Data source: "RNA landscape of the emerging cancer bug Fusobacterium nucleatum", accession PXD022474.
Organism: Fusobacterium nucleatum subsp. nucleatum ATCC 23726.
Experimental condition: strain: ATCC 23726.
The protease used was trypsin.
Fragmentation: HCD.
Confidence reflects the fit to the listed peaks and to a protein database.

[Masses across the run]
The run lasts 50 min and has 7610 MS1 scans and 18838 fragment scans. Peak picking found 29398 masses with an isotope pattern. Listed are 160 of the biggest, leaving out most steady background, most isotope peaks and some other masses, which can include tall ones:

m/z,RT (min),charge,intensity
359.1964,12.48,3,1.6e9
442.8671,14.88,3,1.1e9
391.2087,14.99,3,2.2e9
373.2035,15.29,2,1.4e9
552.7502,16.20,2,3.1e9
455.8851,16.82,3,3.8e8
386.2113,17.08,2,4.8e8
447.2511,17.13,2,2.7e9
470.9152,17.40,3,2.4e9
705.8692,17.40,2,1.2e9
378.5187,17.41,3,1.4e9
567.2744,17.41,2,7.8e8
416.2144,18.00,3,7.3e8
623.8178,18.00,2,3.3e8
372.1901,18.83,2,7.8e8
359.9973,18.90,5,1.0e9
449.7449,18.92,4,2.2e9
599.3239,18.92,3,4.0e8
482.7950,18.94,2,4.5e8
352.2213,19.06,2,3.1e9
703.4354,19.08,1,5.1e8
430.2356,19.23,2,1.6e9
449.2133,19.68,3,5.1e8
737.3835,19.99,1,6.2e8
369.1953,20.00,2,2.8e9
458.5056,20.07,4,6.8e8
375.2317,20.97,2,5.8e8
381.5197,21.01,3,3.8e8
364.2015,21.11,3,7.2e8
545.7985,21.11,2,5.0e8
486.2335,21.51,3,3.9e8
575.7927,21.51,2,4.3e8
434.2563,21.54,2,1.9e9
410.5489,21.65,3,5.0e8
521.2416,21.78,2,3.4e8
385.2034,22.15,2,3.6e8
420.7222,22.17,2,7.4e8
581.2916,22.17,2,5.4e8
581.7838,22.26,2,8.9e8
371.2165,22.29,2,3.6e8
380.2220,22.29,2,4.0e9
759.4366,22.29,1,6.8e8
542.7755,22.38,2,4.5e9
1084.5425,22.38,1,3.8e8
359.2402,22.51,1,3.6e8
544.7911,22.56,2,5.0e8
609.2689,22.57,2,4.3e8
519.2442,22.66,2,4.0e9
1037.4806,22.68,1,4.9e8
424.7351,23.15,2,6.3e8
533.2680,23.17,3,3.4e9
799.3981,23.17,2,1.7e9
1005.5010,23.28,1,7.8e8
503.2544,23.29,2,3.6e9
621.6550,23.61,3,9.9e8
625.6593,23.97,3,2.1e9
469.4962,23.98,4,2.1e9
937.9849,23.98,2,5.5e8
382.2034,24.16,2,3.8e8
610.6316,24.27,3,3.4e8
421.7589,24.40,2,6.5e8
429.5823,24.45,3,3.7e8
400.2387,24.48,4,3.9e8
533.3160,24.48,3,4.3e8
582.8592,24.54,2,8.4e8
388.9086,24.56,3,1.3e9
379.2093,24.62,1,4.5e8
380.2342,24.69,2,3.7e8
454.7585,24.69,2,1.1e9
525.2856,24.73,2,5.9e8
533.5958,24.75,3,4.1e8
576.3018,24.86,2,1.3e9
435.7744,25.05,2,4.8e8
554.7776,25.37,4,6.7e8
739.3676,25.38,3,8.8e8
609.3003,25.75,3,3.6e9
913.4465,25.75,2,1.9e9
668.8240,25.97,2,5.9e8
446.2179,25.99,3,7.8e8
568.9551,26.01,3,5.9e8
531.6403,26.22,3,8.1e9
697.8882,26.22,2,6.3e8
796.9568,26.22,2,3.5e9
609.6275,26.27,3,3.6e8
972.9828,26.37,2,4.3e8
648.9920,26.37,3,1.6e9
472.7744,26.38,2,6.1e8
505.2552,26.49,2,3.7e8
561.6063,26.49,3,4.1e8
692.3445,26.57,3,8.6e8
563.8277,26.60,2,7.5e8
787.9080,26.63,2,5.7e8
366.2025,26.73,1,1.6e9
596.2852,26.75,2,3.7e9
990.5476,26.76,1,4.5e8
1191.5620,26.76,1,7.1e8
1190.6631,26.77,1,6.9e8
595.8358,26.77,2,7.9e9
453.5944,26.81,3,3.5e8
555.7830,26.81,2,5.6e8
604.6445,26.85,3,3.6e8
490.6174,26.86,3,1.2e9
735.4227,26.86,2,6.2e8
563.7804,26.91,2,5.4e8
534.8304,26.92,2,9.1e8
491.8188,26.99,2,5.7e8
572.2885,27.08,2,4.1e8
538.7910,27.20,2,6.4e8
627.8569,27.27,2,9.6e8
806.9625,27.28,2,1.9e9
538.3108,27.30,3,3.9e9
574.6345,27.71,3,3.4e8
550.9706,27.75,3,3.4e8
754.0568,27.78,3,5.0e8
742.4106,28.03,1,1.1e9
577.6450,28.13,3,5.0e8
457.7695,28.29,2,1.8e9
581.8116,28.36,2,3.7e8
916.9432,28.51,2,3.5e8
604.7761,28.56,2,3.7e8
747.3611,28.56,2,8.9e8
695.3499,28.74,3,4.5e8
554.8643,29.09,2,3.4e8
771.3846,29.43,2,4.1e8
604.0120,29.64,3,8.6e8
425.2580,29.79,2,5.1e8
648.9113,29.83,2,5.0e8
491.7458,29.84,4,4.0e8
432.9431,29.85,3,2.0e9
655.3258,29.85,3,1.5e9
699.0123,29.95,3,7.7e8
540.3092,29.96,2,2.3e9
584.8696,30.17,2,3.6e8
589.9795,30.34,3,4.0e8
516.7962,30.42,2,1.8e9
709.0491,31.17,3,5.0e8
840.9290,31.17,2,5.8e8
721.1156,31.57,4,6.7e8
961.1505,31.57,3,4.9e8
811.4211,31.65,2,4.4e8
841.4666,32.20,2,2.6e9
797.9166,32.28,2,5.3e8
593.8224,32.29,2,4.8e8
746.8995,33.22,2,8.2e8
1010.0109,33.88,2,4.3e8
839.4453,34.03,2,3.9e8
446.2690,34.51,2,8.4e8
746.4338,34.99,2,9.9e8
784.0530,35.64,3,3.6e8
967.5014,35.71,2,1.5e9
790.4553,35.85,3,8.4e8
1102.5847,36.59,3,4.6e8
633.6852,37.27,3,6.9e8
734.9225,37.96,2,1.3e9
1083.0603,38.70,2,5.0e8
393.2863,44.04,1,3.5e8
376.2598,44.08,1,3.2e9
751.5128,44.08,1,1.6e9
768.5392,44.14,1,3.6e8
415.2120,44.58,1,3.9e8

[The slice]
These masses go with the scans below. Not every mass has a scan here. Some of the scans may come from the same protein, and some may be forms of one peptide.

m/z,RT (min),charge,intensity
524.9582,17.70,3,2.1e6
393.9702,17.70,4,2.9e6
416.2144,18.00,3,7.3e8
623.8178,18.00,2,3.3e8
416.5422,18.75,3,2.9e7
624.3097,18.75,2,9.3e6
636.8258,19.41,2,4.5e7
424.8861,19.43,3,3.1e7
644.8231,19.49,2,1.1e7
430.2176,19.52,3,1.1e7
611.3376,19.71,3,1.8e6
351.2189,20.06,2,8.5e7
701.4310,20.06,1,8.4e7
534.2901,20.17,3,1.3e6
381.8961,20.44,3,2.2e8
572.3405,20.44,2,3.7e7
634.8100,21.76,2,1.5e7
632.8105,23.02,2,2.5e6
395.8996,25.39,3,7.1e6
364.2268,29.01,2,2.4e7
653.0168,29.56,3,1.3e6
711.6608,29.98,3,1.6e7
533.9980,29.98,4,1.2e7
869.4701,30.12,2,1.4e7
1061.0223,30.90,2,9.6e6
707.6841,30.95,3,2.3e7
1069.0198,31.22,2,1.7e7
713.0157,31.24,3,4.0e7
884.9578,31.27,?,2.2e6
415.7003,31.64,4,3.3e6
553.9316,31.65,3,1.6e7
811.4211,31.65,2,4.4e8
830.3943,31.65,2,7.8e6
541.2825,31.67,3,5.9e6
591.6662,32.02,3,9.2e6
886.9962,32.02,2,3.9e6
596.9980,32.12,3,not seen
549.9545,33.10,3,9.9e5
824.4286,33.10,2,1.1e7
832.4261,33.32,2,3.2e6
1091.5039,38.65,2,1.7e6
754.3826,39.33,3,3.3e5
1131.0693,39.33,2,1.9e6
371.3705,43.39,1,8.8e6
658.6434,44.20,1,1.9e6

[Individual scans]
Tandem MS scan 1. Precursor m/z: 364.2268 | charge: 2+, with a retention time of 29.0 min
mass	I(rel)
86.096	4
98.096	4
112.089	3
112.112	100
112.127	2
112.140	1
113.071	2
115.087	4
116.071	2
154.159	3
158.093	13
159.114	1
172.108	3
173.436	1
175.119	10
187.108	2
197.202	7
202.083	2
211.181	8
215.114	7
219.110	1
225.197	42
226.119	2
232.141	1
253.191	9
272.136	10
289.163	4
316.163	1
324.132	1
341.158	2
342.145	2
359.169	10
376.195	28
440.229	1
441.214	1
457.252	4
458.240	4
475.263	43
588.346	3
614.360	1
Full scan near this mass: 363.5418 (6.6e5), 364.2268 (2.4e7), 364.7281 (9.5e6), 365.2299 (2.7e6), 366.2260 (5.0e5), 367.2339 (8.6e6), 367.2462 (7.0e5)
Likeliest peptide: (+26)-ILVSGGR (0.85) or something else (0.15)
Protein: Electron transfer flavoprotein FAD-binding domain protein (etfA, D5RDU7)
What each peak is:
86.10  Imm-L/I
112.09  Imm-R-17
112.11  a1
158.09  y1-17
159.11  int VS-28
175.12  y1
187.11  int VS
202.08  int SGG
215.11  y2-17
225.20  a2
232.14  y2
253.19  b2
272.14  y3-17
289.16  y3
359.17  y4-17
376.20  y4
457.25  y5-18
458.24  y5-17
475.26  y5
588.35  y6

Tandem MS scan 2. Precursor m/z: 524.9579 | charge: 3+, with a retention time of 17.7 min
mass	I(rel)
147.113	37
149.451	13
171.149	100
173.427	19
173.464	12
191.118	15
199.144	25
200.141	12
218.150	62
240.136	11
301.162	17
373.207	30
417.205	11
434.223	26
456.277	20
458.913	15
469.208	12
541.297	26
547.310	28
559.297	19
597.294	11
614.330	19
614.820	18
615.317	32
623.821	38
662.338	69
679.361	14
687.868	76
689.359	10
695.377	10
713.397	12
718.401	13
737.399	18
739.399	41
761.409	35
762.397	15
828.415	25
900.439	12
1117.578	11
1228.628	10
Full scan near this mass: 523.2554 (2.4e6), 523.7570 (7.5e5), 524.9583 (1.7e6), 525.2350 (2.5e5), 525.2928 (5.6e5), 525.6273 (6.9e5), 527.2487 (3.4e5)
Likeliest peptide: VVKEGGNKVDISEAK (0.99)
Protein: Electron transfer flavoprotein FAD-binding domain protein (etfA, D5RDU7)
What each peak is:
147.11  y1
171.15  a2
199.14  b2
200.14  y2-18
218.15  y2
417.21  y4-17
434.22  y4
456.28  b4
458.91  y13^3
547.31  y5
559.30  y11^2
614.82  y12-18^2
623.82  y12^2
662.34  y6
679.36  y13-17^2
687.87  y13^2
737.40  y14^2
761.41  y7
1117.58  y11
1228.63  y12-18

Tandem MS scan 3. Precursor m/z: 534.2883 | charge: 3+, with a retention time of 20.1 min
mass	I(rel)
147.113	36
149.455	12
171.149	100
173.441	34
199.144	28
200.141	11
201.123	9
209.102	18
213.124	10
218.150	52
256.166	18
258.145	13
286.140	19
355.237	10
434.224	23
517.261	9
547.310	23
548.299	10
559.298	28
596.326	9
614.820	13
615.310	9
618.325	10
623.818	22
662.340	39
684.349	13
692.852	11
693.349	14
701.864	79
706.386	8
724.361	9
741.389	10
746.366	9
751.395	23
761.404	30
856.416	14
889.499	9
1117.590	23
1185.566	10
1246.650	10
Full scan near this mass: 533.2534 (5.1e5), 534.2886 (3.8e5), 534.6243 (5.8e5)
Relative to scan 2, the neutral mass is about 27.99 Da heavier. The peaks in common include that scan's y2, y4, y5, y6, y7, y11, y11^2 and y12^2. Moved by the same mass, divided by the ion's charge: scan 2's y13^2 to 701.86, y14^2 to 751.40.
Likeliest peptide: VVK(fo)EGGNKVDISEAK (0.90)
Protein: Electron transfer flavoprotein FAD-binding domain protein (etfA, D5RDU7)
What each peak is:
147.11  y1
171.15  a2
199.14  b2
200.14  y2-18
201.12  y2-17
209.10  y4-17^2
218.15  y2
256.17  int VK(fo)
258.15  int K(fo)E-28
286.14  int K(fo)E
355.24  b3
434.22  y4
547.31  y5
559.30  y11^2
614.82  y12-18^2
615.31  y12-17^2
623.82  y12^2
662.34  y6
692.85  y13-18^2
693.35  y13-17^2
701.86  y13^2
751.40  y14^2
761.40  y7
889.50  y8
1117.59  y11

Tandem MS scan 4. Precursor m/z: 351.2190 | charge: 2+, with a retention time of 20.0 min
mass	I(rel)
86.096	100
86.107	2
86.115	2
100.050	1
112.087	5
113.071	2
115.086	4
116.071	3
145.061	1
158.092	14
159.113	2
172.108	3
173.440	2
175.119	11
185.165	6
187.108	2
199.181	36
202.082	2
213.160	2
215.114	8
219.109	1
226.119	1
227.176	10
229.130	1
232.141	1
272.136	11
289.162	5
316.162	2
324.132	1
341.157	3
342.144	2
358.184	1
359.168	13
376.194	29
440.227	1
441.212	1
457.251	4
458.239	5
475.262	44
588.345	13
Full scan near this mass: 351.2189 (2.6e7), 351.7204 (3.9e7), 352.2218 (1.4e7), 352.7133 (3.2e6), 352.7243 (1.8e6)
Against scan 1, the neutral mass is about 26.02 Da lighter. The peaks in common include that scan's y1, y2, y3, y4, y5 and y6. Shifted by that mass: that scan's b2 to 227.18.
Likeliest peptide: ILVSGGR (0.99)
Protein: Electron transfer flavoprotein FAD-binding domain protein (etfA, D5RDU7)
What each peak is:
86.10  Imm-L/I
112.09  Imm-R-17
145.06  int SG
158.09  y1-17
159.11  int VS-28
175.12  y1
185.17  int LV-28
187.11  int VS
199.18  a2
202.08  int SGG
213.16  int LV
215.11  y2-17
227.18  b2
229.13  y5-18^2
232.14  y2
272.14  y3-17
289.16  y3
358.18  y4-18
359.17  y4-17
376.19  y4
457.25  y5-18
458.24  y5-17
475.26  y5
588.35  y6

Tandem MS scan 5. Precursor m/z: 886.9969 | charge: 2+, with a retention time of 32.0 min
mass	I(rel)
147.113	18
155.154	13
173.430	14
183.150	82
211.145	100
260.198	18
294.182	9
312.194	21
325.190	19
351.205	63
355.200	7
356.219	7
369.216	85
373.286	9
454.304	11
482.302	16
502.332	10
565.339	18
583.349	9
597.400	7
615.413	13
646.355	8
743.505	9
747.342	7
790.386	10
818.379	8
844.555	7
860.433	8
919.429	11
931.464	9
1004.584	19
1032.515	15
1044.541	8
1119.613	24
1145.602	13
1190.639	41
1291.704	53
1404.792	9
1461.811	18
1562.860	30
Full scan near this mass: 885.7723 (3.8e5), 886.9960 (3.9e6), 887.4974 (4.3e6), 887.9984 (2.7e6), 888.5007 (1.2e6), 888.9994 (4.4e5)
Likeliest peptide: (+26)-IATGLTADC(cam)TKLELLK (0.90)
Protein: Electron transfer flavoprotein FAD-binding domain protein (etfA, D5RDU7)
What each peak is:
147.11  y1
183.15  a2
211.15  b2
260.20  y2
294.18  b3-18
312.19  b3
351.21  b4-18
356.22  int LEL
369.22  b4
373.29  y3
454.30  a5
482.30  b5
502.33  y4
565.34  b6-18
583.35  b6
597.40  y5-18
615.41  y5
646.36  y11^2
743.51  y6
844.56  y7
1004.58  y8
1119.61  y9
1190.64  y10
1291.70  y11
1404.79  y12
1461.81  y13
1562.86  y14

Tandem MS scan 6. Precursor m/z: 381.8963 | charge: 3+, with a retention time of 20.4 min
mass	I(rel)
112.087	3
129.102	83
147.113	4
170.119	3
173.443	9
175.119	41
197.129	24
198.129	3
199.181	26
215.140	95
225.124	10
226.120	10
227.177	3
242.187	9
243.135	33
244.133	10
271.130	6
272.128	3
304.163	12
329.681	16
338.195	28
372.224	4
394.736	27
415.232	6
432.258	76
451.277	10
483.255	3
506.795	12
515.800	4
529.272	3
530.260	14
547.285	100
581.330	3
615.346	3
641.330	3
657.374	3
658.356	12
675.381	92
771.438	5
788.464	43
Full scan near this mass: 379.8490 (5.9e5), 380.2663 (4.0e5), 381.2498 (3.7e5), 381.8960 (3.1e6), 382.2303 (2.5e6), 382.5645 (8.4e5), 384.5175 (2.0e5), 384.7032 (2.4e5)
Likeliest peptide: LELLKDKER (0.99)
Protein: Electron transfer flavoprotein FAD-binding domain protein (etfA, D5RDU7)
What each peak is:
112.09  Imm-R-17
175.12  y1
199.18  int LL-28
215.14  a2
225.12  b2-18
227.18  int LL
242.19  int LK
243.14  b2
304.16  y2
329.68  y5-17^2
338.20  y5^2
372.22  int KDK
394.74  y6^2
415.23  y3-17
432.26  y3
451.28  y7^2
506.80  y8-18^2
515.80  y8^2
529.27  y4-18
530.26  y4-17
547.29  y4
657.37  y5-18
658.36  y5-17
675.38  y5
771.44  y6-17
788.46  y6

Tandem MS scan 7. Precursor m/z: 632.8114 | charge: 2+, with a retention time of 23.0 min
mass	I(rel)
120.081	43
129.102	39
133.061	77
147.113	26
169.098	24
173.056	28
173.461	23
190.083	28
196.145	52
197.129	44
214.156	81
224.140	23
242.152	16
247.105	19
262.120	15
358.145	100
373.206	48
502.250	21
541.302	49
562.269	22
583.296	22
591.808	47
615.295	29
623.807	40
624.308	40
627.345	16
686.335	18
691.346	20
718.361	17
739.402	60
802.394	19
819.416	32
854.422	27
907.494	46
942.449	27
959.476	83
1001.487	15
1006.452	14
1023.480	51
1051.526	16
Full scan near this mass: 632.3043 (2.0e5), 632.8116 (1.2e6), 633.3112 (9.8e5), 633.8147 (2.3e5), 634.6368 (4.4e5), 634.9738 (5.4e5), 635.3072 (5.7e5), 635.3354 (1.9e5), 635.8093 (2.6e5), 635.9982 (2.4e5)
Likeliest peptide: QLGM(ox)TRPAFGGN (0.99)
Protein: Electron transfer flavoprotein FAD-binding domain protein (etfA, D5RDU7)
What each peak is:
120.08  Imm-F
133.06  y1
169.10  int PA
173.06  y2-17
190.08  y2
214.16  a2
224.14  b2-18
242.15  b2
247.11  y3
262.12  int FGG
502.25  int M(ox)TRP
562.27  y6
623.81  p-18^2
624.31  p-17^2
686.34  b6-17
718.36  y7
802.39  y8-17
819.42  y8
854.42  b8-17
959.48  y10-64
1001.49  b9-17
1006.45  y10-17
1023.48  y10

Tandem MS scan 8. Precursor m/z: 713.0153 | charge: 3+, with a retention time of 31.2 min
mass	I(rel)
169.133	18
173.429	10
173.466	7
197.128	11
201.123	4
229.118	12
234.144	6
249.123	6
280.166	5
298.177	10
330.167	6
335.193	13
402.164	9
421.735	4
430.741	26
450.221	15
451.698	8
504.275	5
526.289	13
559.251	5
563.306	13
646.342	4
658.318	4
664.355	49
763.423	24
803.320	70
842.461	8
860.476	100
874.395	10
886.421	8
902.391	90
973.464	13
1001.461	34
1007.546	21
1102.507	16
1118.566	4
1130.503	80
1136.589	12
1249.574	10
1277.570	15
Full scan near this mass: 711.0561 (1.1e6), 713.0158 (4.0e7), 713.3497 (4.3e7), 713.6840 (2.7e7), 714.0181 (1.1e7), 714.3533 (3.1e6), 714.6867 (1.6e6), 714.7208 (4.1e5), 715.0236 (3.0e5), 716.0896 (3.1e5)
Likeliest peptide: (ac)-SDDRTGEVVEFPVTLDTSK (0.80) or something else (0.20)
Protein: Electron transfer flavoprotein FAD-binding domain protein (etfA, D5RDU7), if the peptide is right
What each peak is:
169.13  int PV-28
197.13  int PV
201.12  int VT
229.12  int EV
234.14  y2
280.17  int PVT-18
298.18  int PVT
330.17  int TLD
335.19  y3
402.16  b7^2
421.74  y8-18^2
430.74  y8^2
450.22  y4
451.70  b8^2
504.28  y9^2
526.29  int PVTLD
563.31  y5
646.34  y6-18
664.36  y6
763.42  y7
803.32  b7
842.46  y8-18
860.48  y8
874.40  a8
902.39  b8
973.46  a9
1001.46  b9
1007.55  y9
1102.51  a10
1130.50  b10
1136.59  y10
1249.57  a11
1277.57  b11

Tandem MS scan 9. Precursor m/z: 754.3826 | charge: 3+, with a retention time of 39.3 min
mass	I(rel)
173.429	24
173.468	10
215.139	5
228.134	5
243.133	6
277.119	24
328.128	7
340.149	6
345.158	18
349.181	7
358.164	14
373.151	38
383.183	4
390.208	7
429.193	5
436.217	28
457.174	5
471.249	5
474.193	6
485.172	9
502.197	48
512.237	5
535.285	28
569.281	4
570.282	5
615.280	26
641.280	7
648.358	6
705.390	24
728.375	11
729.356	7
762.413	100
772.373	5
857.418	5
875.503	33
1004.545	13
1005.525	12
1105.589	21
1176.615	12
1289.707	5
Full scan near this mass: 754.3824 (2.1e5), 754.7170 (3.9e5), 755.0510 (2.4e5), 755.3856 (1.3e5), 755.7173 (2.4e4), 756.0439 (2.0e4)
Likeliest peptide: (pyro)-QNFELLEDLATEIGGIVSSSR (0.99)
Protein: Electron transfer flavoprotein FAD-binding domain protein (etfA, D5RDU7)
What each peak is:
215.14  int EL-28
228.13  int IGG
243.13  int EL
277.12  int FE
340.15  int LED-18
345.16  a3
349.18  y3
358.16  int LED
373.15  b3
436.22  y4
471.25  int LLED
485.17  b4-17
502.20  b4
535.29  y5
615.28  b5
648.36  y6
705.39  y7
728.38  b6
762.41  y8
857.42  b7
875.50  y9
1004.55  y10
1105.59  y11
1176.62  y12
1289.71  y13

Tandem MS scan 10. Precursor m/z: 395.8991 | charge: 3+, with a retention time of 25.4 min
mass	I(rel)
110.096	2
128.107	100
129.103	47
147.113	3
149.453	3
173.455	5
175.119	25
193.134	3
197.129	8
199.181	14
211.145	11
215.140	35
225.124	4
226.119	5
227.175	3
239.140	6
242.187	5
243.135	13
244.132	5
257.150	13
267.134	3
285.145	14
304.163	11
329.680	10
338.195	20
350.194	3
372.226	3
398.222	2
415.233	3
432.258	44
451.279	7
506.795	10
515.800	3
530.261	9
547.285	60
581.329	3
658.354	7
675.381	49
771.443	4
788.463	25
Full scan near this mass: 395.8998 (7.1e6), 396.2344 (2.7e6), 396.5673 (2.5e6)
Against scan 6, this peptide measures about 42.01 Da heavier. Shared peaks include that scan's y2, y3, y4, y5, y5^2, y6, y7^2 and y8^2. Shifted by that mass: scan 6's b2 to 285.15.
Likeliest peptide: (ac)-LELLKDKER (0.85) or something else (0.15)
Protein: Electron transfer flavoprotein FAD-binding domain protein (etfA, D5RDU7)
What each peak is:
128.11  a1
175.12  y1
199.18  int LL-28
215.14  int EL-28
225.12  int EL-18
227.18  int LL
242.19  int LK
243.14  int EL
244.13  int KD
257.15  a2
267.13  b2-18
285.15  b2
304.16  y2
329.68  y5-17^2
338.20  y5^2
372.23  int KDK
415.23  y3-17
432.26  y3
451.28  y7^2
506.80  y8-18^2
515.80  y8^2
530.26  y4-17
547.29  y4
658.35  y5-17
675.38  y5
771.44  y6-17
788.46  y6

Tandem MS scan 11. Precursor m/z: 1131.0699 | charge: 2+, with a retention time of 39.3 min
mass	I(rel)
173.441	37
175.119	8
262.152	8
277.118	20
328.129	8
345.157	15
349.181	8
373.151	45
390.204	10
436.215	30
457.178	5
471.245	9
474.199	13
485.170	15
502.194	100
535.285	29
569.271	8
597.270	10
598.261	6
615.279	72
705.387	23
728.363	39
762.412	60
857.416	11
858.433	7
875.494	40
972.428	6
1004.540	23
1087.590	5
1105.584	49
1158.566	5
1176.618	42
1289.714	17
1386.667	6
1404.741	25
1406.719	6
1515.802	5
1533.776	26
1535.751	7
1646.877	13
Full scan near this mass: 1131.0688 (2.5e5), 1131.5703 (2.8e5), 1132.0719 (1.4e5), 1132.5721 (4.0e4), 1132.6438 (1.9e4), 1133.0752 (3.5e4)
The same neutral mass as scan 9, at another charge and at about the same time. Shared peaks include that scan's y5, y7, y8, y9, y10, y11, y12 and y13.
Likeliest peptide: (pyro)-QNFELLEDLATEIGGIVSSSR (0.99)
Protein: Electron transfer flavoprotein FAD-binding domain protein (etfA, D5RDU7)
What each peak is:
175.12  y1
262.15  y2
277.12  int FE
345.16  a3
349.18  y3
373.15  b3
390.20  int FEL
436.22  y4
471.25  int LLED
474.20  a4
485.17  b4-17
502.19  b4
535.29  y5
597.27  b5-18
598.26  b5-17
615.28  b5
705.39  y7
728.36  b6
762.41  y8
857.42  b7
875.49  y9
972.43  b8
1004.54  y10
1087.59  y11-18
1105.58  y11
1176.62  y12
1289.71  y13
1386.67  b12
1404.74  y14
1533.78  y15
1646.88  y16

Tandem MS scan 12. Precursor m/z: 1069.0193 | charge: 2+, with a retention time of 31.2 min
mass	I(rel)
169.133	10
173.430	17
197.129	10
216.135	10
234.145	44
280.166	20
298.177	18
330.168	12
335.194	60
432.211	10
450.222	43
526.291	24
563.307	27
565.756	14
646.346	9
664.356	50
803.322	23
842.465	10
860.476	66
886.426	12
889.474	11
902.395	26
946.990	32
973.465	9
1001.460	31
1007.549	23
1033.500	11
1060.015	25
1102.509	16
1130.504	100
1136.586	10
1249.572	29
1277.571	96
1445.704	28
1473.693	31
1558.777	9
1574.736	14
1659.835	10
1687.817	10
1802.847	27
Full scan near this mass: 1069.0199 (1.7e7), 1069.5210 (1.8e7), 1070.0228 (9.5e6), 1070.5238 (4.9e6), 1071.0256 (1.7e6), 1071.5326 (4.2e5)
Likeliest peptide: (ac)-SDDRTGEVVEFPVTLDTSK (0.60) or something else (0.40)
Protein: Electron transfer flavoprotein FAD-binding domain protein (etfA, D5RDU7), if the peptide is right
What each peak is:
169.13  int PV-28
197.13  int PV
216.14  y2-18
234.15  y2
280.17  int PVT-18
298.18  int PVT
330.17  int TLD
335.19  y3
432.21  y4-18
450.22  y4
526.29  int PVTLD
563.31  y5
565.76  b10^2
646.35  y6-18
664.36  y6
803.32  b7
842.47  y8-18
860.48  y8
889.47  y16^2
902.40  b8
946.99  y17^2
973.47  a9
1001.46  b9
1007.55  y9
1060.02  p-18^2
1102.51  a10
1130.50  b10
1136.59  y10
1249.57  a11
1277.57  b11
1445.70  a13
1473.69  b13
1574.74  b14
1659.84  a15
1687.82  b15
1802.85  b16

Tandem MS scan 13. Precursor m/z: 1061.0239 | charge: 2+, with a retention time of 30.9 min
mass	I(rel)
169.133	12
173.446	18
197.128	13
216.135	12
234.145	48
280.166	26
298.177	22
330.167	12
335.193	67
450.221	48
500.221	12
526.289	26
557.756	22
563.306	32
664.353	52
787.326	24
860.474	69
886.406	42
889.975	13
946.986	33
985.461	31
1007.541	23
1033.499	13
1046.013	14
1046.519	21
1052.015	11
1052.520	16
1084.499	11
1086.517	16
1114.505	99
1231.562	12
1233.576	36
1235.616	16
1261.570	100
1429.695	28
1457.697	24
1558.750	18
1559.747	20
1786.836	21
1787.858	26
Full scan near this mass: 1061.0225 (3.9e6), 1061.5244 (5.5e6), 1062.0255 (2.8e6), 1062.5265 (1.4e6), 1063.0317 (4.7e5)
Likeliest peptide: (+26)-SDDRTGEVVEFPVTLDTSK (0.65) or something else (0.35)
Protein: Electron transfer flavoprotein FAD-binding domain protein (etfA, D5RDU7), if the peptide is right
What each peak is:
169.13  int PV-28
197.13  int PV
216.14  y2-18
234.15  y2
280.17  int PVT-18
298.18  int PVT
330.17  int TLD
335.19  y3
450.22  y4
526.29  int PVTLD
557.76  b10^2
563.31  y5
664.35  y6
787.33  b7
860.47  y8
946.99  y17^2
985.46  b9
1007.54  y9
1052.02  p-18^2
1052.52  p-17^2
1086.52  a10
1114.51  b10
1233.58  a11
1261.57  b11
1429.70  a13
1457.70  b13
1558.75  b14
1559.75  b14+i

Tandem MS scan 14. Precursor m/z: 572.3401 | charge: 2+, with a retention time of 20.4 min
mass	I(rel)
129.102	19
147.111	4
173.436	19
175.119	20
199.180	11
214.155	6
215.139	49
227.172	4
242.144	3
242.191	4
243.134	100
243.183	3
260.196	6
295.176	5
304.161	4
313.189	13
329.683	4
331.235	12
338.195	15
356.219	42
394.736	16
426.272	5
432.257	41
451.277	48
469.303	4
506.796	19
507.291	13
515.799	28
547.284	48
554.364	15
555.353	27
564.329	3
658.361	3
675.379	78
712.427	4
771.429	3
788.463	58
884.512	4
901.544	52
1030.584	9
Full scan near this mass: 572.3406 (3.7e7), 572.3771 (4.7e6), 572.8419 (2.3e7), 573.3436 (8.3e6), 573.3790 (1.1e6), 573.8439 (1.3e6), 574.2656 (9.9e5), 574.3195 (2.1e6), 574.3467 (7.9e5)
The same neutral mass as scan 6, at another charge and at about the same time. The peaks in common include that scan's y3, y4, y5, y5^2, y6, y6^2, y7^2 and y8^2.
Likeliest peptide: LELLKDKER (0.99)
Protein: Electron transfer flavoprotein FAD-binding domain protein (etfA, D5RDU7)
What each peak is:
175.12  y1
215.14  a2
243.13  b2
304.16  y2
329.68  y5-17^2
338.20  y5^2
356.22  b3
394.74  y6^2
432.26  y3
451.28  y7^2
469.30  b4
506.80  y8-18^2
515.80  y8^2
547.28  y4
675.38  y5
712.43  b6
788.46  y6
901.54  y7
1030.58  y8

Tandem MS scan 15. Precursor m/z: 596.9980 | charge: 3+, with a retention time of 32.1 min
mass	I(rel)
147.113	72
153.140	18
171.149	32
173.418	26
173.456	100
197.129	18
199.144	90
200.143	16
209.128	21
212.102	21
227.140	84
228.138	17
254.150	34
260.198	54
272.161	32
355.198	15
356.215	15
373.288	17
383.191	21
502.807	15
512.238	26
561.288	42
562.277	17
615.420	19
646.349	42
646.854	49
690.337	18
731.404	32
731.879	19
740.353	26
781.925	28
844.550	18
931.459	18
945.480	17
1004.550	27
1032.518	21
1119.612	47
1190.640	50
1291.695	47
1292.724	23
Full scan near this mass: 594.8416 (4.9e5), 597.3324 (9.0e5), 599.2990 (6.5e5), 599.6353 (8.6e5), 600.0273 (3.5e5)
Against scan 5, the neutral mass is about 15.99 Da heavier. Shared peaks include scan 5's y1, y2, y7, y9, y10, y11 and y11^2. Moved by the same mass: scan 5's b2 to 227.14.
Likeliest peptide: (ac)-IATGLTADC(cam)TKLELLK (0.70) or something else (0.30)
Protein: Electron transfer flavoprotein FAD-binding domain protein (etfA, D5RDU7), if the peptide is right
What each peak is:
147.11  y1
199.14  a2
209.13  b2-18
227.14  b2
254.15  int TGL-18
260.20  y2
272.16  int TGL
646.35  y11^2
646.85  y11^2+i
731.40  y13^2
781.93  y14^2
844.55  y7
1119.61  y9
1190.64  y10
1291.70  y11

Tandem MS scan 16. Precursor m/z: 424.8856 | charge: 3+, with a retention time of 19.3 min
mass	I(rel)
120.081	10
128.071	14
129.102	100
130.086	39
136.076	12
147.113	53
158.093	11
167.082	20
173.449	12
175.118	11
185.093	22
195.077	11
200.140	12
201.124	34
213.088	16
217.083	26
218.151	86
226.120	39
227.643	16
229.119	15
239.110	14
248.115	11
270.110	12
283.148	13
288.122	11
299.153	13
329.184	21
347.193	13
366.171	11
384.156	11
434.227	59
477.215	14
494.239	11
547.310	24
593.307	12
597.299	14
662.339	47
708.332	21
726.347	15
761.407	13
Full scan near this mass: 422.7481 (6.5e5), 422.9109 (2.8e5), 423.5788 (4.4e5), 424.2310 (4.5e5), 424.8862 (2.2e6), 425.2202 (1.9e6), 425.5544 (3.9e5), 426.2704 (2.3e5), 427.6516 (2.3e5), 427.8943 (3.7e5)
Compared with scan 2, the neutral mass is about 300.22 Da lighter. Recurring here: that scan's y1, y2, y4, y5, y6 and y7.
Likeliest peptide: (+26)-EGGNKVDISEAK (0.85) or something else (0.15)
Protein: Electron transfer flavoprotein FAD-binding domain protein (etfA, D5RDU7)
What each peak is:
128.07  a1
129.10  y1-18
130.09  y1-17
147.11  y1
185.09  a2
195.08  b2-18
200.14  y2-18
201.12  y2-17
213.09  b2
217.08  int SE
218.15  y2
229.12  int DI
248.12  b5-17^2
270.11  b3
288.12  int SEA
329.18  y3-18
347.19  y3
384.16  b4
434.23  y4
494.24  b5-18
547.31  y5
593.31  b6-18
662.34  y6
708.33  b7-18
726.35  b7
761.41  y7

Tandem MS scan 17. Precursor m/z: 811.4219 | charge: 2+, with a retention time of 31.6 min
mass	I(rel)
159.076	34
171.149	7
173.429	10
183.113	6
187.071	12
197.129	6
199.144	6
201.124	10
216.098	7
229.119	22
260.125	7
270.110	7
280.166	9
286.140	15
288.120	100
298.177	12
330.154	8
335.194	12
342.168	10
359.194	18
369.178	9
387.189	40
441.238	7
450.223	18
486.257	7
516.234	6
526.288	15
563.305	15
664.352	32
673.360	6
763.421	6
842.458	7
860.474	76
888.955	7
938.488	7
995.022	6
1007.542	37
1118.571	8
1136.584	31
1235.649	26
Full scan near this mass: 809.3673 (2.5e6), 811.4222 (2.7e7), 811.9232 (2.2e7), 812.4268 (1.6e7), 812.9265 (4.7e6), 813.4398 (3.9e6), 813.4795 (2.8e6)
Likeliest peptide: TGEVVEFPVTLDTSK (0.99)
Protein: Electron transfer flavoprotein FAD-binding domain protein (etfA, D5RDU7)
What each peak is:
159.08  b2
171.15  int VV-28
183.11  int VT-18
187.07  int GE
197.13  int PV
199.14  int VV
201.12  int VT
229.12  int EV
260.13  a3
270.11  b3-18
280.17  int PVT-18
286.14  int GEV
288.12  b3
298.18  int PVT
335.19  y3
359.19  a4
369.18  b4-18
387.19  b4
450.22  y4
486.26  b5
526.29  int PVTLD
563.31  y5
664.35  y6
763.42  y7
842.46  y8-18
860.47  y8
1007.54  y9
1118.57  y10-18
1136.58  y10
1235.65  y11

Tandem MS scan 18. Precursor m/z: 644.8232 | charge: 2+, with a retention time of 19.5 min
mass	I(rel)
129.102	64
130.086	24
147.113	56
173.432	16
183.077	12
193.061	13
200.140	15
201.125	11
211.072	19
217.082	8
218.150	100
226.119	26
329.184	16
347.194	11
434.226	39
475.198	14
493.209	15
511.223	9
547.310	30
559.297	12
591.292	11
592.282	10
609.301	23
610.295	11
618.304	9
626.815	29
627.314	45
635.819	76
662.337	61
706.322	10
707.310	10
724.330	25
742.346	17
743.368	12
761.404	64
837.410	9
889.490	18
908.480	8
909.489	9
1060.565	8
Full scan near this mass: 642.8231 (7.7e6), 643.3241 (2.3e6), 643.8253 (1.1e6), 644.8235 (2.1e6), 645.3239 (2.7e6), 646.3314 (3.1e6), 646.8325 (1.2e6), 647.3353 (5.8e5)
Against scan 16, this peptide measures about 16.00 Da heavier. Recurring here: scan 16's y1, y2, y3, y4, y5, y6 and y7. Shifted by that mass: scan 16's b7 to 742.35.
Likeliest peptide: (ac)-EGGNKVDISEAK (0.90)
Protein: Electron transfer flavoprotein FAD-binding domain protein (etfA, D5RDU7)
What each peak is:
129.10  y1-18
130.09  y1-17
147.11  y1
200.14  y2-18
201.13  y2-17
211.07  b2-18
217.08  int SE
218.15  y2
329.18  y3-18
347.19  y3
434.23  y4
547.31  y5
559.30  y11^2
609.30  b6-18
627.31  b6
635.82  p-18^2
662.34  y6
724.33  b7-18
742.35  b7
761.40  y7
837.41  b8-18
889.49  y8
1060.57  y10

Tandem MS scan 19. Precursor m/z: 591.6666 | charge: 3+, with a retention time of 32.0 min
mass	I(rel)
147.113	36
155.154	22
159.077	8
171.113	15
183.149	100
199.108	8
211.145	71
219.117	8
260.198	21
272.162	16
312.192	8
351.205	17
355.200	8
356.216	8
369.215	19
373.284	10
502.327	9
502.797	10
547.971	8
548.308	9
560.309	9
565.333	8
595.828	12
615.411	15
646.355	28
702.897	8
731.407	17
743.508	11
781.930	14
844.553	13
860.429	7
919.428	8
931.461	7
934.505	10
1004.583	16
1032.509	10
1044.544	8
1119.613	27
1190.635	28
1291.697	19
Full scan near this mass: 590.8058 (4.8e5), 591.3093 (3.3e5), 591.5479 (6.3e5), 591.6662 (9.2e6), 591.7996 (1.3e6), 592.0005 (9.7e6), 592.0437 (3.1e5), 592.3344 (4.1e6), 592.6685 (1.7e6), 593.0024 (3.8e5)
Same neutral mass as scan 5, in a different charge state and at about the same time. Shared peaks include that scan's y4, y5, y6, y7, y8, y9, y11 and y11^2.
Likeliest peptide: (+26)-IATGLTADC(cam)TKLELLK (0.85) or something else (0.15)
Protein: Electron transfer flavoprotein FAD-binding domain protein (etfA, D5RDU7)
What each peak is:
147.11  y1
159.08  int TG
171.11  int GL
183.15  a2
211.15  b2
260.20  y2
272.16  int TGL
312.19  b3
351.21  b4-18
369.22  b4
373.28  y3
502.33  y4
502.80  y8^2
560.31  y9^2
565.33  b6-18
595.83  y10^2
615.41  y5
646.36  y11^2
702.90  y12^2
731.41  y13^2
743.51  y6
781.93  y14^2
844.55  y7
1004.58  y8
1119.61  y9
1291.70  y11

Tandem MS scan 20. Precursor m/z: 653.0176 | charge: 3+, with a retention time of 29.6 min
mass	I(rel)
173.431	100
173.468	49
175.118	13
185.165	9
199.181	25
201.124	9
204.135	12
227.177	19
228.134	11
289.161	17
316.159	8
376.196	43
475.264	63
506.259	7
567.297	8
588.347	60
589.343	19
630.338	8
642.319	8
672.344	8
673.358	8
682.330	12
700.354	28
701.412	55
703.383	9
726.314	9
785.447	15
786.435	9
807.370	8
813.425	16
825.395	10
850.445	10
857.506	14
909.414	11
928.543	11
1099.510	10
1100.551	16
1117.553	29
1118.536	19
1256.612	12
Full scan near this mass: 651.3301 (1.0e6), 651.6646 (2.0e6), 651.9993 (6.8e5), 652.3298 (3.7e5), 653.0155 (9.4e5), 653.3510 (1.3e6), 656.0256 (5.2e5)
Relative to scan 4, this peptide measures about 1255.61 Da heavier. Recurring here: scan 4's y1, y3, y4, y5 and y6.
Likeliest peptide: EGGNKVDISEAK(fo)ILVSGGR (0.85) or something else (0.15)
Protein: Electron transfer flavoprotein FAD-binding domain protein (etfA, D5RDU7)
What each peak is:
175.12  y1
289.16  y3
376.20  y4
475.26  y5
567.30  b6-18
588.35  y6
813.43  b8
857.51  y8
928.54  y9
1256.61  b12

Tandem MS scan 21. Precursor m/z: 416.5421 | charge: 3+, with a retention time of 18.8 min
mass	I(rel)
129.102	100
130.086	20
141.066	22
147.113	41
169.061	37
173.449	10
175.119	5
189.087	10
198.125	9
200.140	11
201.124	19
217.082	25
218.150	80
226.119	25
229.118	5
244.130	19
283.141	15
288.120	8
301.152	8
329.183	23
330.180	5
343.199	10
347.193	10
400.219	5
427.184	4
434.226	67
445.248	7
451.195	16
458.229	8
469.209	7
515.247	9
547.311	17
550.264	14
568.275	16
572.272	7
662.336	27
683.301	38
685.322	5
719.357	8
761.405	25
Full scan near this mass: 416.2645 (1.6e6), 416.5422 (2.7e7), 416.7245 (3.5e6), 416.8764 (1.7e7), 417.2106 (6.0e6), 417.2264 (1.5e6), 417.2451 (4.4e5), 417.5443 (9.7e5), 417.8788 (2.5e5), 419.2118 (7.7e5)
Compared with scan 16, the neutral mass is about 25.03 Da lighter. The peaks in common include that scan's y1, y2, y3, y4, y5, y6 and y7.
Likeliest peptide: EGGN(deam)KVDISEAK (0.95)
Protein: Electron transfer flavoprotein FAD-binding domain protein (etfA, D5RDU7)
What each peak is:
129.10  y1-18
130.09  y1-17
147.11  y1
169.06  b2-18
189.09  int SE-28
200.14  y2-18
201.12  y2-17
217.08  int SE
218.15  y2
229.12  int DI
244.13  int N(deam)K
288.12  int SEA
301.15  int GN(deam)K
329.18  y3-18
343.20  int N(deam)KV
347.19  y3
400.22  int GN(deam)KV
434.23  y4
458.23  int N(deam)KVD
469.21  b5-18
547.31  y5
568.28  b6-18
662.34  y6
683.30  b7-18
761.41  y7

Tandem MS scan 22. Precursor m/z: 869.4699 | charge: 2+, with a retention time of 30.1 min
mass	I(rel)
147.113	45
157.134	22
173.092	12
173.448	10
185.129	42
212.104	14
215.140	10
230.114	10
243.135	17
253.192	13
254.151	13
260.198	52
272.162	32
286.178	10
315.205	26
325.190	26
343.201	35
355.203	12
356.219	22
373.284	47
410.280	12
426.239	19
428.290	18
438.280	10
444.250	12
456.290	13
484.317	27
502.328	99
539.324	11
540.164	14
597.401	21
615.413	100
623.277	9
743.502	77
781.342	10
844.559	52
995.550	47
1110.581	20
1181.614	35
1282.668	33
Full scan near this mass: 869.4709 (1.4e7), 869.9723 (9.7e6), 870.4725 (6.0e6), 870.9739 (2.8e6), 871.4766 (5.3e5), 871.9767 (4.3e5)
Relative to scan 19, this peptide measures about 35.05 Da lighter. Shared peaks include scan 19's y1, y2, y3, y4, y5, y6 and y7.
Likeliest peptide: IATGLTADC(triox)TKLELLK (0.90)
Protein: Electron transfer flavoprotein FAD-binding domain protein (etfA, D5RDU7)
What each peak is:
147.11  y1
157.13  a2
173.09  int AT
185.13  b2
212.10  int ATG-18
215.14  int LT
230.11  int ATG
243.14  int LE
254.15  int TGL-18
260.20  y2
272.16  int TGL
286.18  b3
315.21  a4
325.19  b4-18
343.20  b4
356.22  int LEL
373.28  y3
428.29  a5
438.28  b5-18
456.29  b5
484.32  y4-18
502.33  y4
539.32  b6-18
597.40  y5-18
615.41  y5
743.50  y6
844.56  y7
995.55  y8
1110.58  y9
1181.61  y10
1282.67  y11

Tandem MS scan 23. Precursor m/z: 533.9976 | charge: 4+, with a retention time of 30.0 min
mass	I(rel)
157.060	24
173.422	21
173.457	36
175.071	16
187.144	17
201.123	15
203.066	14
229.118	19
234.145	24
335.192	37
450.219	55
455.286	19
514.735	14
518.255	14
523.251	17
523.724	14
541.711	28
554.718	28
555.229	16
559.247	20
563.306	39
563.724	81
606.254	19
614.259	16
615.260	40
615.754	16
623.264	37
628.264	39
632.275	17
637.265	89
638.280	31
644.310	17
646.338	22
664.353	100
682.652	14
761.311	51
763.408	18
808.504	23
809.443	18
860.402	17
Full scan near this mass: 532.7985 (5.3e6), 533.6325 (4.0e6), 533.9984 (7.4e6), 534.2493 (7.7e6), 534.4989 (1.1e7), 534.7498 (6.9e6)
Relative to scan 17, the neutral mass is about 511.13 Da heavier. The peaks in common include that scan's y3, y4, y5, y6 and y7.
Likeliest peptide: SDDRTGEVVEFPVTLDTSK, carrying a calcium ion in place of two protons (+37.947 Da) at an undetermined site (0.90)
Protein: Electron transfer flavoprotein FAD-binding domain protein (etfA, D5RDU7)
What each peak is:
175.07  a2
201.12  int VT
203.07  b2
229.12  int EV
234.15  y2
335.19  y3
450.22  y4
554.72  b10-18^2
563.31  y5
563.72  b10^2
614.26  b6-18
632.28  b6
637.27  b11^2
644.31  y17^3
646.34  y6-18
664.35  y6
682.65  y18^3
761.31  b7
763.41  y7

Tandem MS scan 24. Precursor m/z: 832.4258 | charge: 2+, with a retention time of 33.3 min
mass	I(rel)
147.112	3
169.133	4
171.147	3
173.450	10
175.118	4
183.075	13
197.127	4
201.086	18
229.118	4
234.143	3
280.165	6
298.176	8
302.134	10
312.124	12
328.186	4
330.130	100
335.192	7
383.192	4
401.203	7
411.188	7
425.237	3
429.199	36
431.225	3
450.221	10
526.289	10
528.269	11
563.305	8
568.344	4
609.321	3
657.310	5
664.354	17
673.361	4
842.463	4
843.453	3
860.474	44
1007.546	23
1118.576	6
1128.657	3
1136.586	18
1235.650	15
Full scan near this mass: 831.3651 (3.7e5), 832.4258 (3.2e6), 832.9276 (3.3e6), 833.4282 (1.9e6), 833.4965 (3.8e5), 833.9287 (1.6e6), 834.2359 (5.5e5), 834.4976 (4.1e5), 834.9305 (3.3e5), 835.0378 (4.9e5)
Compared with scan 17, the neutral mass is about 42.01 Da heavier. Recurring here: scan 17's y3, y4, y5, y6, y8, y9, y10 and y11. Moved by the same mass: scan 17's b2 to 201.09, b3 to 330.13, b4 to 429.20, b5 to 528.27.
Likeliest peptide: (ac)-TGEVVEFPVTLDTSK (0.85) or something else (0.15)
Protein: Electron transfer flavoprotein FAD-binding domain protein (etfA, D5RDU7)
What each peak is:
147.11  y1
169.13  int PV-28
183.08  b2-18
197.13  int PV
201.09  b2
229.12  int EV
234.14  y2
280.17  int PVT-18
298.18  int PVT
302.13  a3
312.12  b3-18
328.19  int EVV
330.13  b3
335.19  y3
401.20  a4
411.19  b4-18
429.20  b4
450.22  y4
526.29  int PVTLD
528.27  b5
563.31  y5
609.32  y11-18^2
657.31  b6
664.35  y6
842.46  y8-18
843.45  y8-17
860.47  y8
1007.55  y9
1118.58  y10-18
1136.59  y10
1235.65  y11

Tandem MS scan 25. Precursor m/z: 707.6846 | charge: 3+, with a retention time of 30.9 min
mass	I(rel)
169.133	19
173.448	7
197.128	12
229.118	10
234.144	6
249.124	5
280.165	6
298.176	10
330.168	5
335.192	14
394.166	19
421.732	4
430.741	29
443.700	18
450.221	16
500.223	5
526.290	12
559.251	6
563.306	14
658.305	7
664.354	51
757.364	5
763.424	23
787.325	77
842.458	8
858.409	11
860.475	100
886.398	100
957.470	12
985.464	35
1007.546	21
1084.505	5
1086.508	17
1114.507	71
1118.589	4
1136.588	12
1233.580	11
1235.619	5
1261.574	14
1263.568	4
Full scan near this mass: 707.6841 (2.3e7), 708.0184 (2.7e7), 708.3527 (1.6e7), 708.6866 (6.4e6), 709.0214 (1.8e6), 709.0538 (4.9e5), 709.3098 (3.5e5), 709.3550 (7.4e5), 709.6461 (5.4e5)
Relative to scan 23, the neutral mass is about 11.93 Da lighter. Recurring here: scan 23's y2, y3, y4, y5, y6 and y7.
Likeliest peptide: (+26)-SDDRTGEVVEFPVTLDTSK (0.75) or something else (0.25)
Protein: Electron transfer flavoprotein FAD-binding domain protein (etfA, D5RDU7), if the peptide is right
What each peak is:
169.13  int PV-28
197.13  int PV
229.12  int EV
234.14  y2
280.17  int PVT-18
298.18  int PVT
330.17  int TLD
335.19  y3
394.17  b7^2
421.73  y8-18^2
430.74  y8^2
443.70  b8^2
450.22  y4
526.29  int PVTLD
563.31  y5
664.35  y6
763.42  y7
787.33  b7
842.46  y8-18
860.48  y8
886.40  b8
957.47  a9
985.46  b9
1007.55  y9
1086.51  a10
1114.51  b10
1136.59  y10
1233.58  a11
1261.57  b11

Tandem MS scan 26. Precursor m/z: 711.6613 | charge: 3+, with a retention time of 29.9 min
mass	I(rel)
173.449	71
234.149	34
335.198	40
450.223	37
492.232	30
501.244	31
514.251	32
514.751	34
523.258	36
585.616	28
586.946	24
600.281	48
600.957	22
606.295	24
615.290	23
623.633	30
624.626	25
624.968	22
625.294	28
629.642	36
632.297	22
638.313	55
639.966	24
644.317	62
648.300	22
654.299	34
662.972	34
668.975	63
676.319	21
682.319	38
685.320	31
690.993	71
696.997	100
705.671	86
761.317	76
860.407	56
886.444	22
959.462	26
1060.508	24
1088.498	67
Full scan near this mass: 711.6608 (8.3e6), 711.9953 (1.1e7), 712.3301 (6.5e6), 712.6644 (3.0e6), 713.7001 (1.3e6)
Likeliest peptide: SDDRTGEVVEFPVTLDTSK and a calcium ion in place of two protons (+37.947 Da), position not fixed by the fragments (0.40) or something else (0.60)
Protein: Electron transfer flavoprotein FAD-binding domain protein (etfA, D5RDU7), if the peptide is right
What each peak is:
234.15  y2
335.20  y3
514.25  y9-18^2
514.75  y9-17^2
523.26  y9^2
644.32  y17^3
705.67  p-18^3
761.32  b7
959.46  b9
1060.51  a10
1088.50  b10

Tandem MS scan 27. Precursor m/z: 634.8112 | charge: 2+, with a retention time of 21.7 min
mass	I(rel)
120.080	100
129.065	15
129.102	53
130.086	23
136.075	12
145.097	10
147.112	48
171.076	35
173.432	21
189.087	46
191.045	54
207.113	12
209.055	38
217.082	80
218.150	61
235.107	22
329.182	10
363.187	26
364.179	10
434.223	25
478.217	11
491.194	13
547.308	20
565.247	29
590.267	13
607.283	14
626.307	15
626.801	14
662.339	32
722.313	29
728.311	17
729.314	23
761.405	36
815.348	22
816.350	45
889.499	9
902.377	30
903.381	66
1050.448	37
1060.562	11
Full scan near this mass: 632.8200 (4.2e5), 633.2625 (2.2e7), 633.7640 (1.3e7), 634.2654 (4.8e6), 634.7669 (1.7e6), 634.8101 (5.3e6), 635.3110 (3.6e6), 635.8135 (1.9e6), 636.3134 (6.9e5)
Against scan 16, this peptide measures about 4.03 Da lighter. The peaks in common include scan 16's y1, y2, y4, y5, y6 and y7. Moved by the same mass: scan 16's b2 to 209.06, b7 to 722.31.
Likeliest peptide: EGGNKVDISEAK with a sodium ion in place of a proton (+21.982 Da) (unlocalised) (0.90)
Protein: Electron transfer flavoprotein FAD-binding domain protein (etfA, D5RDU7)
What each peak is:
129.10  y1-18
130.09  y1-17
147.11  y1
191.05  b2-18
209.06  b2
218.15  y2
329.18  y3-18
434.22  y4
547.31  y5
607.28  b6
662.34  y6
722.31  b7
761.41  y7
889.50  y8
1060.56  y10

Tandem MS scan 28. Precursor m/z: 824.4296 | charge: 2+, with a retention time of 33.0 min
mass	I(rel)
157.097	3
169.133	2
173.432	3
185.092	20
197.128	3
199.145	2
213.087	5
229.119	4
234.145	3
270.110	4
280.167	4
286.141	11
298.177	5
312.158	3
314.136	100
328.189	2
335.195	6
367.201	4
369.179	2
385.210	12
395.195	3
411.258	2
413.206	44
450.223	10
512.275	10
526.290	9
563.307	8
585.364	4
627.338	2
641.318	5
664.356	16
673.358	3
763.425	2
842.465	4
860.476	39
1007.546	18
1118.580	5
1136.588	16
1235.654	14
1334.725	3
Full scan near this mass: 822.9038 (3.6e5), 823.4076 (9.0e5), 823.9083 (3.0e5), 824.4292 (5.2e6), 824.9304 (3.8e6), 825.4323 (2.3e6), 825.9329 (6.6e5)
Against scan 17, this peptide measures about 26.02 Da heavier. Shared peaks include scan 17's y4, y5, y6, y7, y8, y9, y10 and y11. Shifted by that mass: scan 17's b2 to 185.09, b3 to 314.14, b4 to 413.21, b5 to 512.28.
Likeliest peptide: (+26)-TGEVVEFPVTLDTSK (0.90)
Protein: Electron transfer flavoprotein FAD-binding domain protein (etfA, D5RDU7)
What each peak is:
157.10  a2
169.13  int PV-28
185.09  b2
197.13  int PV
199.15  int VV
229.12  int EV
234.15  y2
280.17  int PVT-18
286.14  a3
298.18  int PVT
314.14  b3
328.19  int EVV
335.20  y3
385.21  a4
395.20  b4-18
413.21  b4
450.22  y4
512.28  b5
526.29  int PVTLD
563.31  y5
627.34  int PVTLDT
641.32  b6
664.36  y6
763.43  y7
842.47  y8-18
860.48  y8
1007.55  y9
1118.58  y10-18
1136.59  y10
1235.65  y11
1334.73  y12

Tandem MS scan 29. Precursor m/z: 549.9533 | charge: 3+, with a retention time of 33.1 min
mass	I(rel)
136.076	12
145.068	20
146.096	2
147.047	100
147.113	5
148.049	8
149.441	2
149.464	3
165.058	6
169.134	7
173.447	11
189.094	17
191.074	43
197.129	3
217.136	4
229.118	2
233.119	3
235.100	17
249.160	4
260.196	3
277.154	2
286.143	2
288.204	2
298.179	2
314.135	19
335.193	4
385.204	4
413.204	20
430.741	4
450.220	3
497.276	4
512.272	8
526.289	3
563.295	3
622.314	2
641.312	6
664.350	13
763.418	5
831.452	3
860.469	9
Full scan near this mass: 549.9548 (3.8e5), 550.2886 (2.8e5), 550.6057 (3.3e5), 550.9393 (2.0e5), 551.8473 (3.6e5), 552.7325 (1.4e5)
The same neutral mass as scan 28, in a different charge state and at about the same time. Shared peaks include scan 28's b5, b6, y3, y4, y5, y6, y7 and y8.
Likeliest peptide: (+26)-TGEVVEFPVTLDTSK (0.90)
Protein: Electron transfer flavoprotein FAD-binding domain protein (etfA, D5RDU7)
What each peak is:
147.11  y1
286.14  a3
314.14  b3
335.19  y3
413.20  b4
430.74  y8^2
450.22  y4
512.27  b5
526.29  int PVTLD
563.30  y5
641.31  b6
664.35  y6
763.42  y7
860.47  y8

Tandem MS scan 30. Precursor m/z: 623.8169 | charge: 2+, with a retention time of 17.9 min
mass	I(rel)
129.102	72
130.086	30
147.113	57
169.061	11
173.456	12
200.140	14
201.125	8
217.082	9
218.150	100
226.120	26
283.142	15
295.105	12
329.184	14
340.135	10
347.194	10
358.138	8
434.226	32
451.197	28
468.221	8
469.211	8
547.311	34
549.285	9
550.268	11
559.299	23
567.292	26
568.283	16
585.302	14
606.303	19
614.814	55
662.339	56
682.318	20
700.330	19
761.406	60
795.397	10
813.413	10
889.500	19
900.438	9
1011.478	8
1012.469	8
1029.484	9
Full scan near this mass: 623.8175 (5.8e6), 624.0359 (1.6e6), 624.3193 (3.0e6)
Relative to scan 21, the neutral mass is about 0.99 Da lighter. Recurring here: scan 21's y1, y2, y3, y4, y5, y6 and y7.
Likeliest peptide: EGGNKVDISEAK (0.99)
Protein: Electron transfer flavoprotein FAD-binding domain protein (etfA, D5RDU7)
What each peak is:
129.10  y1-18
130.09  y1-17
147.11  y1
169.06  b2-18
200.14  y2-18
201.13  y2-17
217.08  int SE
218.15  y2
329.18  y3-18
347.19  y3
358.14  b4
434.23  y4
468.22  b5-18
547.31  y5
559.30  y11^2
567.29  b6-18
585.30  b6
614.81  p-18^2
662.34  y6
682.32  b7-18
700.33  b7
761.41  y7
795.40  b8-18
813.41  b8
889.50  y8
900.44  b9
1011.48  b10-18
1012.47  b10-17
1029.48  b10

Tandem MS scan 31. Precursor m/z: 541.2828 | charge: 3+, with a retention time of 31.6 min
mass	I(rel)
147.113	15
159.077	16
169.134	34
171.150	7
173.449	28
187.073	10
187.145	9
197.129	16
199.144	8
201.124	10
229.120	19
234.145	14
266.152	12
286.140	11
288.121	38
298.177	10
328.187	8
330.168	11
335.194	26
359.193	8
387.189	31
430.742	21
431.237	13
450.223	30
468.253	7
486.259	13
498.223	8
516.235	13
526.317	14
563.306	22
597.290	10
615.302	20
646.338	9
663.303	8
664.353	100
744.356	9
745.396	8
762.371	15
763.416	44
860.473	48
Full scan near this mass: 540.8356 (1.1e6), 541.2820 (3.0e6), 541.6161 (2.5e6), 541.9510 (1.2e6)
Same neutral mass as scan 17, at another charge and at about the same time. The peaks in common include scan 17's b4, b5, y3, y4, y5, y6, y7 and y8.
Likeliest peptide: TGEVVEFPVTLDTSK (0.99)
Protein: Electron transfer flavoprotein FAD-binding domain protein (etfA, D5RDU7)
What each peak is:
147.11  y1
159.08  b2
169.13  int PV-28
171.15  int VV-28
187.07  int GE
197.13  int PV
199.14  int VV
201.12  int VT
229.12  int EV
234.15  y2
286.14  int GEV
288.12  b3
298.18  int PVT
328.19  int EVV
330.17  int TLD
335.19  y3
359.19  a4
387.19  b4
430.74  y8^2
450.22  y4
486.26  b5
563.31  y5
597.29  b6-18
615.30  b6
646.34  y6-18
664.35  y6
744.36  b7-18
762.37  b7
763.42  y7
860.47  y8

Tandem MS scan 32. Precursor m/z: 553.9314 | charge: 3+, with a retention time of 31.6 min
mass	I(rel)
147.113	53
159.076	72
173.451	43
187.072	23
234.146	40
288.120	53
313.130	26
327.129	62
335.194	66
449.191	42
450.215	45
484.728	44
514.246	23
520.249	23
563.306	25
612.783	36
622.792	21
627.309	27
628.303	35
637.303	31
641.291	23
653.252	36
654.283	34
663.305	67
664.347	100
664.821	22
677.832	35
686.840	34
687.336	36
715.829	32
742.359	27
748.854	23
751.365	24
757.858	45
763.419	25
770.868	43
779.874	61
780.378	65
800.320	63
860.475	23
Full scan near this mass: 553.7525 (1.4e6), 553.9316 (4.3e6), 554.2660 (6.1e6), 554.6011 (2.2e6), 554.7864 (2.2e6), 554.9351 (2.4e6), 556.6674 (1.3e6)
Compared with scan 17, this peptide measures about 37.94 Da heavier. Shared peaks include that scan's b2, b3, y3, y4, y5, y6, y7 and y8.
Likeliest peptide: TGEVVEFPVTLDTSK with a calcium ion in place of two protons (+37.947 Da); the site is not settled (0.90)
Protein: Electron transfer flavoprotein FAD-binding domain protein (etfA, D5RDU7)
What each peak is:
147.11  y1
159.08  b2
187.07  int GE
234.15  y2
288.12  b3
335.19  y3
450.22  y4
520.25  y14^3
563.31  y5
628.30  y11-18^2
637.30  y11^2
653.25  b6
664.35  y6
677.83  y12-18^2
686.84  y12^2
687.34  y12^2+i
742.36  y13-18^2
751.37  y13^2
763.42  y7
770.87  y14-18^2
779.87  y14^2
780.38  y14^2+i
800.32  b7
860.48  y8

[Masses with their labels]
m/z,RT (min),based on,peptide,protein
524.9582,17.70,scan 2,VVKEGGNKVDISEAK,etfA
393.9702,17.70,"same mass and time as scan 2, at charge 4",VVKEGGNKVDISEAK,etfA
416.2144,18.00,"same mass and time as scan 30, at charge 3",EGGNKVDISEAK,etfA
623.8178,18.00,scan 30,EGGNKVDISEAK,etfA
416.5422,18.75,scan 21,EGGN(deam)KVDISEAK,etfA
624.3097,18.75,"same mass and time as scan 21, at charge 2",EGGN(deam)KVDISEAK,etfA
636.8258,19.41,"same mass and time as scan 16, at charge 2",(+26)-EGGNKVDISEAK,etfA
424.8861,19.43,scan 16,(+26)-EGGNKVDISEAK,etfA
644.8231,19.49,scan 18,(ac)-EGGNKVDISEAK,etfA
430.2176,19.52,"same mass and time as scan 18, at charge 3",(ac)-EGGNKVDISEAK,etfA
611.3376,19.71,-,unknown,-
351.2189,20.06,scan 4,ILVSGGR,etfA
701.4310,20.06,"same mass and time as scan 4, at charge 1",ILVSGGR,etfA
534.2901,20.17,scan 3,VVK(fo)EGGNKVDISEAK,etfA
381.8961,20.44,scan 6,LELLKDKER,etfA
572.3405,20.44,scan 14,LELLKDKER,etfA
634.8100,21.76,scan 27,"EGGNKVDISEAK, carrying a sodium ion in place of a proton (+21.982 Da) at an undetermined site",etfA
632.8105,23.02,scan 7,QLGM(ox)TRPAFGGN,etfA
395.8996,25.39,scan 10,(ac)-LELLKDKER,etfA
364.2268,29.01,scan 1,(+26)-ILVSGGR,etfA
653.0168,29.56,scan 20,EGGNKVDISEAK(fo)ILVSGGR,etfA
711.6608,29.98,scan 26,"SDDRTGEVVEFPVTLDTSK and a calcium ion in place of two protons (+37.947 Da), position not fixed by the fragments (only a guess)","etfA, if the peptide is right"
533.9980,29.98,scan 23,"SDDRTGEVVEFPVTLDTSK plus a calcium ion in place of two protons (+37.947 Da), site not determined",etfA
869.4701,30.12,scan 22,IATGLTADC(triox)TKLELLK,etfA
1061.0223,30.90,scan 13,(+26)-SDDRTGEVVEFPVTLDTSK (uncertain),"etfA, if the peptide is right"
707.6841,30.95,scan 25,(+26)-SDDRTGEVVEFPVTLDTSK (uncertain),"etfA, if the peptide is right"
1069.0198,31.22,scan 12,(ac)-SDDRTGEVVEFPVTLDTSK (uncertain),"etfA, if the peptide is right"
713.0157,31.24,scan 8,(ac)-SDDRTGEVVEFPVTLDTSK (uncertain),"etfA, if the peptide is right"
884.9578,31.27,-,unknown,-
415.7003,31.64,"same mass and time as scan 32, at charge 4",TGEVVEFPVTLDTSK with a calcium ion in place of two protons (+37.947 Da) (unlocalised),etfA
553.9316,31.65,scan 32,"TGEVVEFPVTLDTSK and a calcium ion in place of two protons (+37.947 Da), position not fixed by the fragments",etfA
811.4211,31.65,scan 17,TGEVVEFPVTLDTSK,etfA
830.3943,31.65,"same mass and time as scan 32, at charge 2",TGEVVEFPVTLDTSK + a calcium ion in place of two protons (+37.947 Da) (site open),etfA
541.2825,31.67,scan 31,TGEVVEFPVTLDTSK,etfA
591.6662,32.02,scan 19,(+26)-IATGLTADC(cam)TKLELLK,etfA
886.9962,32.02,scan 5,(+26)-IATGLTADC(cam)TKLELLK,etfA
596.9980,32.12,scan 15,(ac)-IATGLTADC(cam)TKLELLK (uncertain),"etfA, if the peptide is right"
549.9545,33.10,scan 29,(+26)-TGEVVEFPVTLDTSK,etfA
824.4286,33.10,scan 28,(+26)-TGEVVEFPVTLDTSK,etfA
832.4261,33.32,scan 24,(ac)-TGEVVEFPVTLDTSK,etfA
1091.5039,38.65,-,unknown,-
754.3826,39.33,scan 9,(pyro)-QNFELLEDLATEIGGIVSSSR,etfA
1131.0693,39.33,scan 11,(pyro)-QNFELLEDLATEIGGIVSSSR,etfA
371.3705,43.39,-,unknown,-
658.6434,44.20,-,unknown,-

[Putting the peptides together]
- Scans 1, 2, 3, 4, 5, 6, 7, 9, 10, 11, 14, 16, 17, 18, 19, 20, 21, 22, 23, 24, 27, 28, 29, 30, 31 and 32: 10 peptides of Electron transfer flavoprotein FAD-binding domain protein (etfA, D5RDU7). These scans cover residues 171-202, 230-248, 256-277 and 283-303 of its 391 residues. Scans 8, 12, 13, 15, 25 and 26 may belong here too.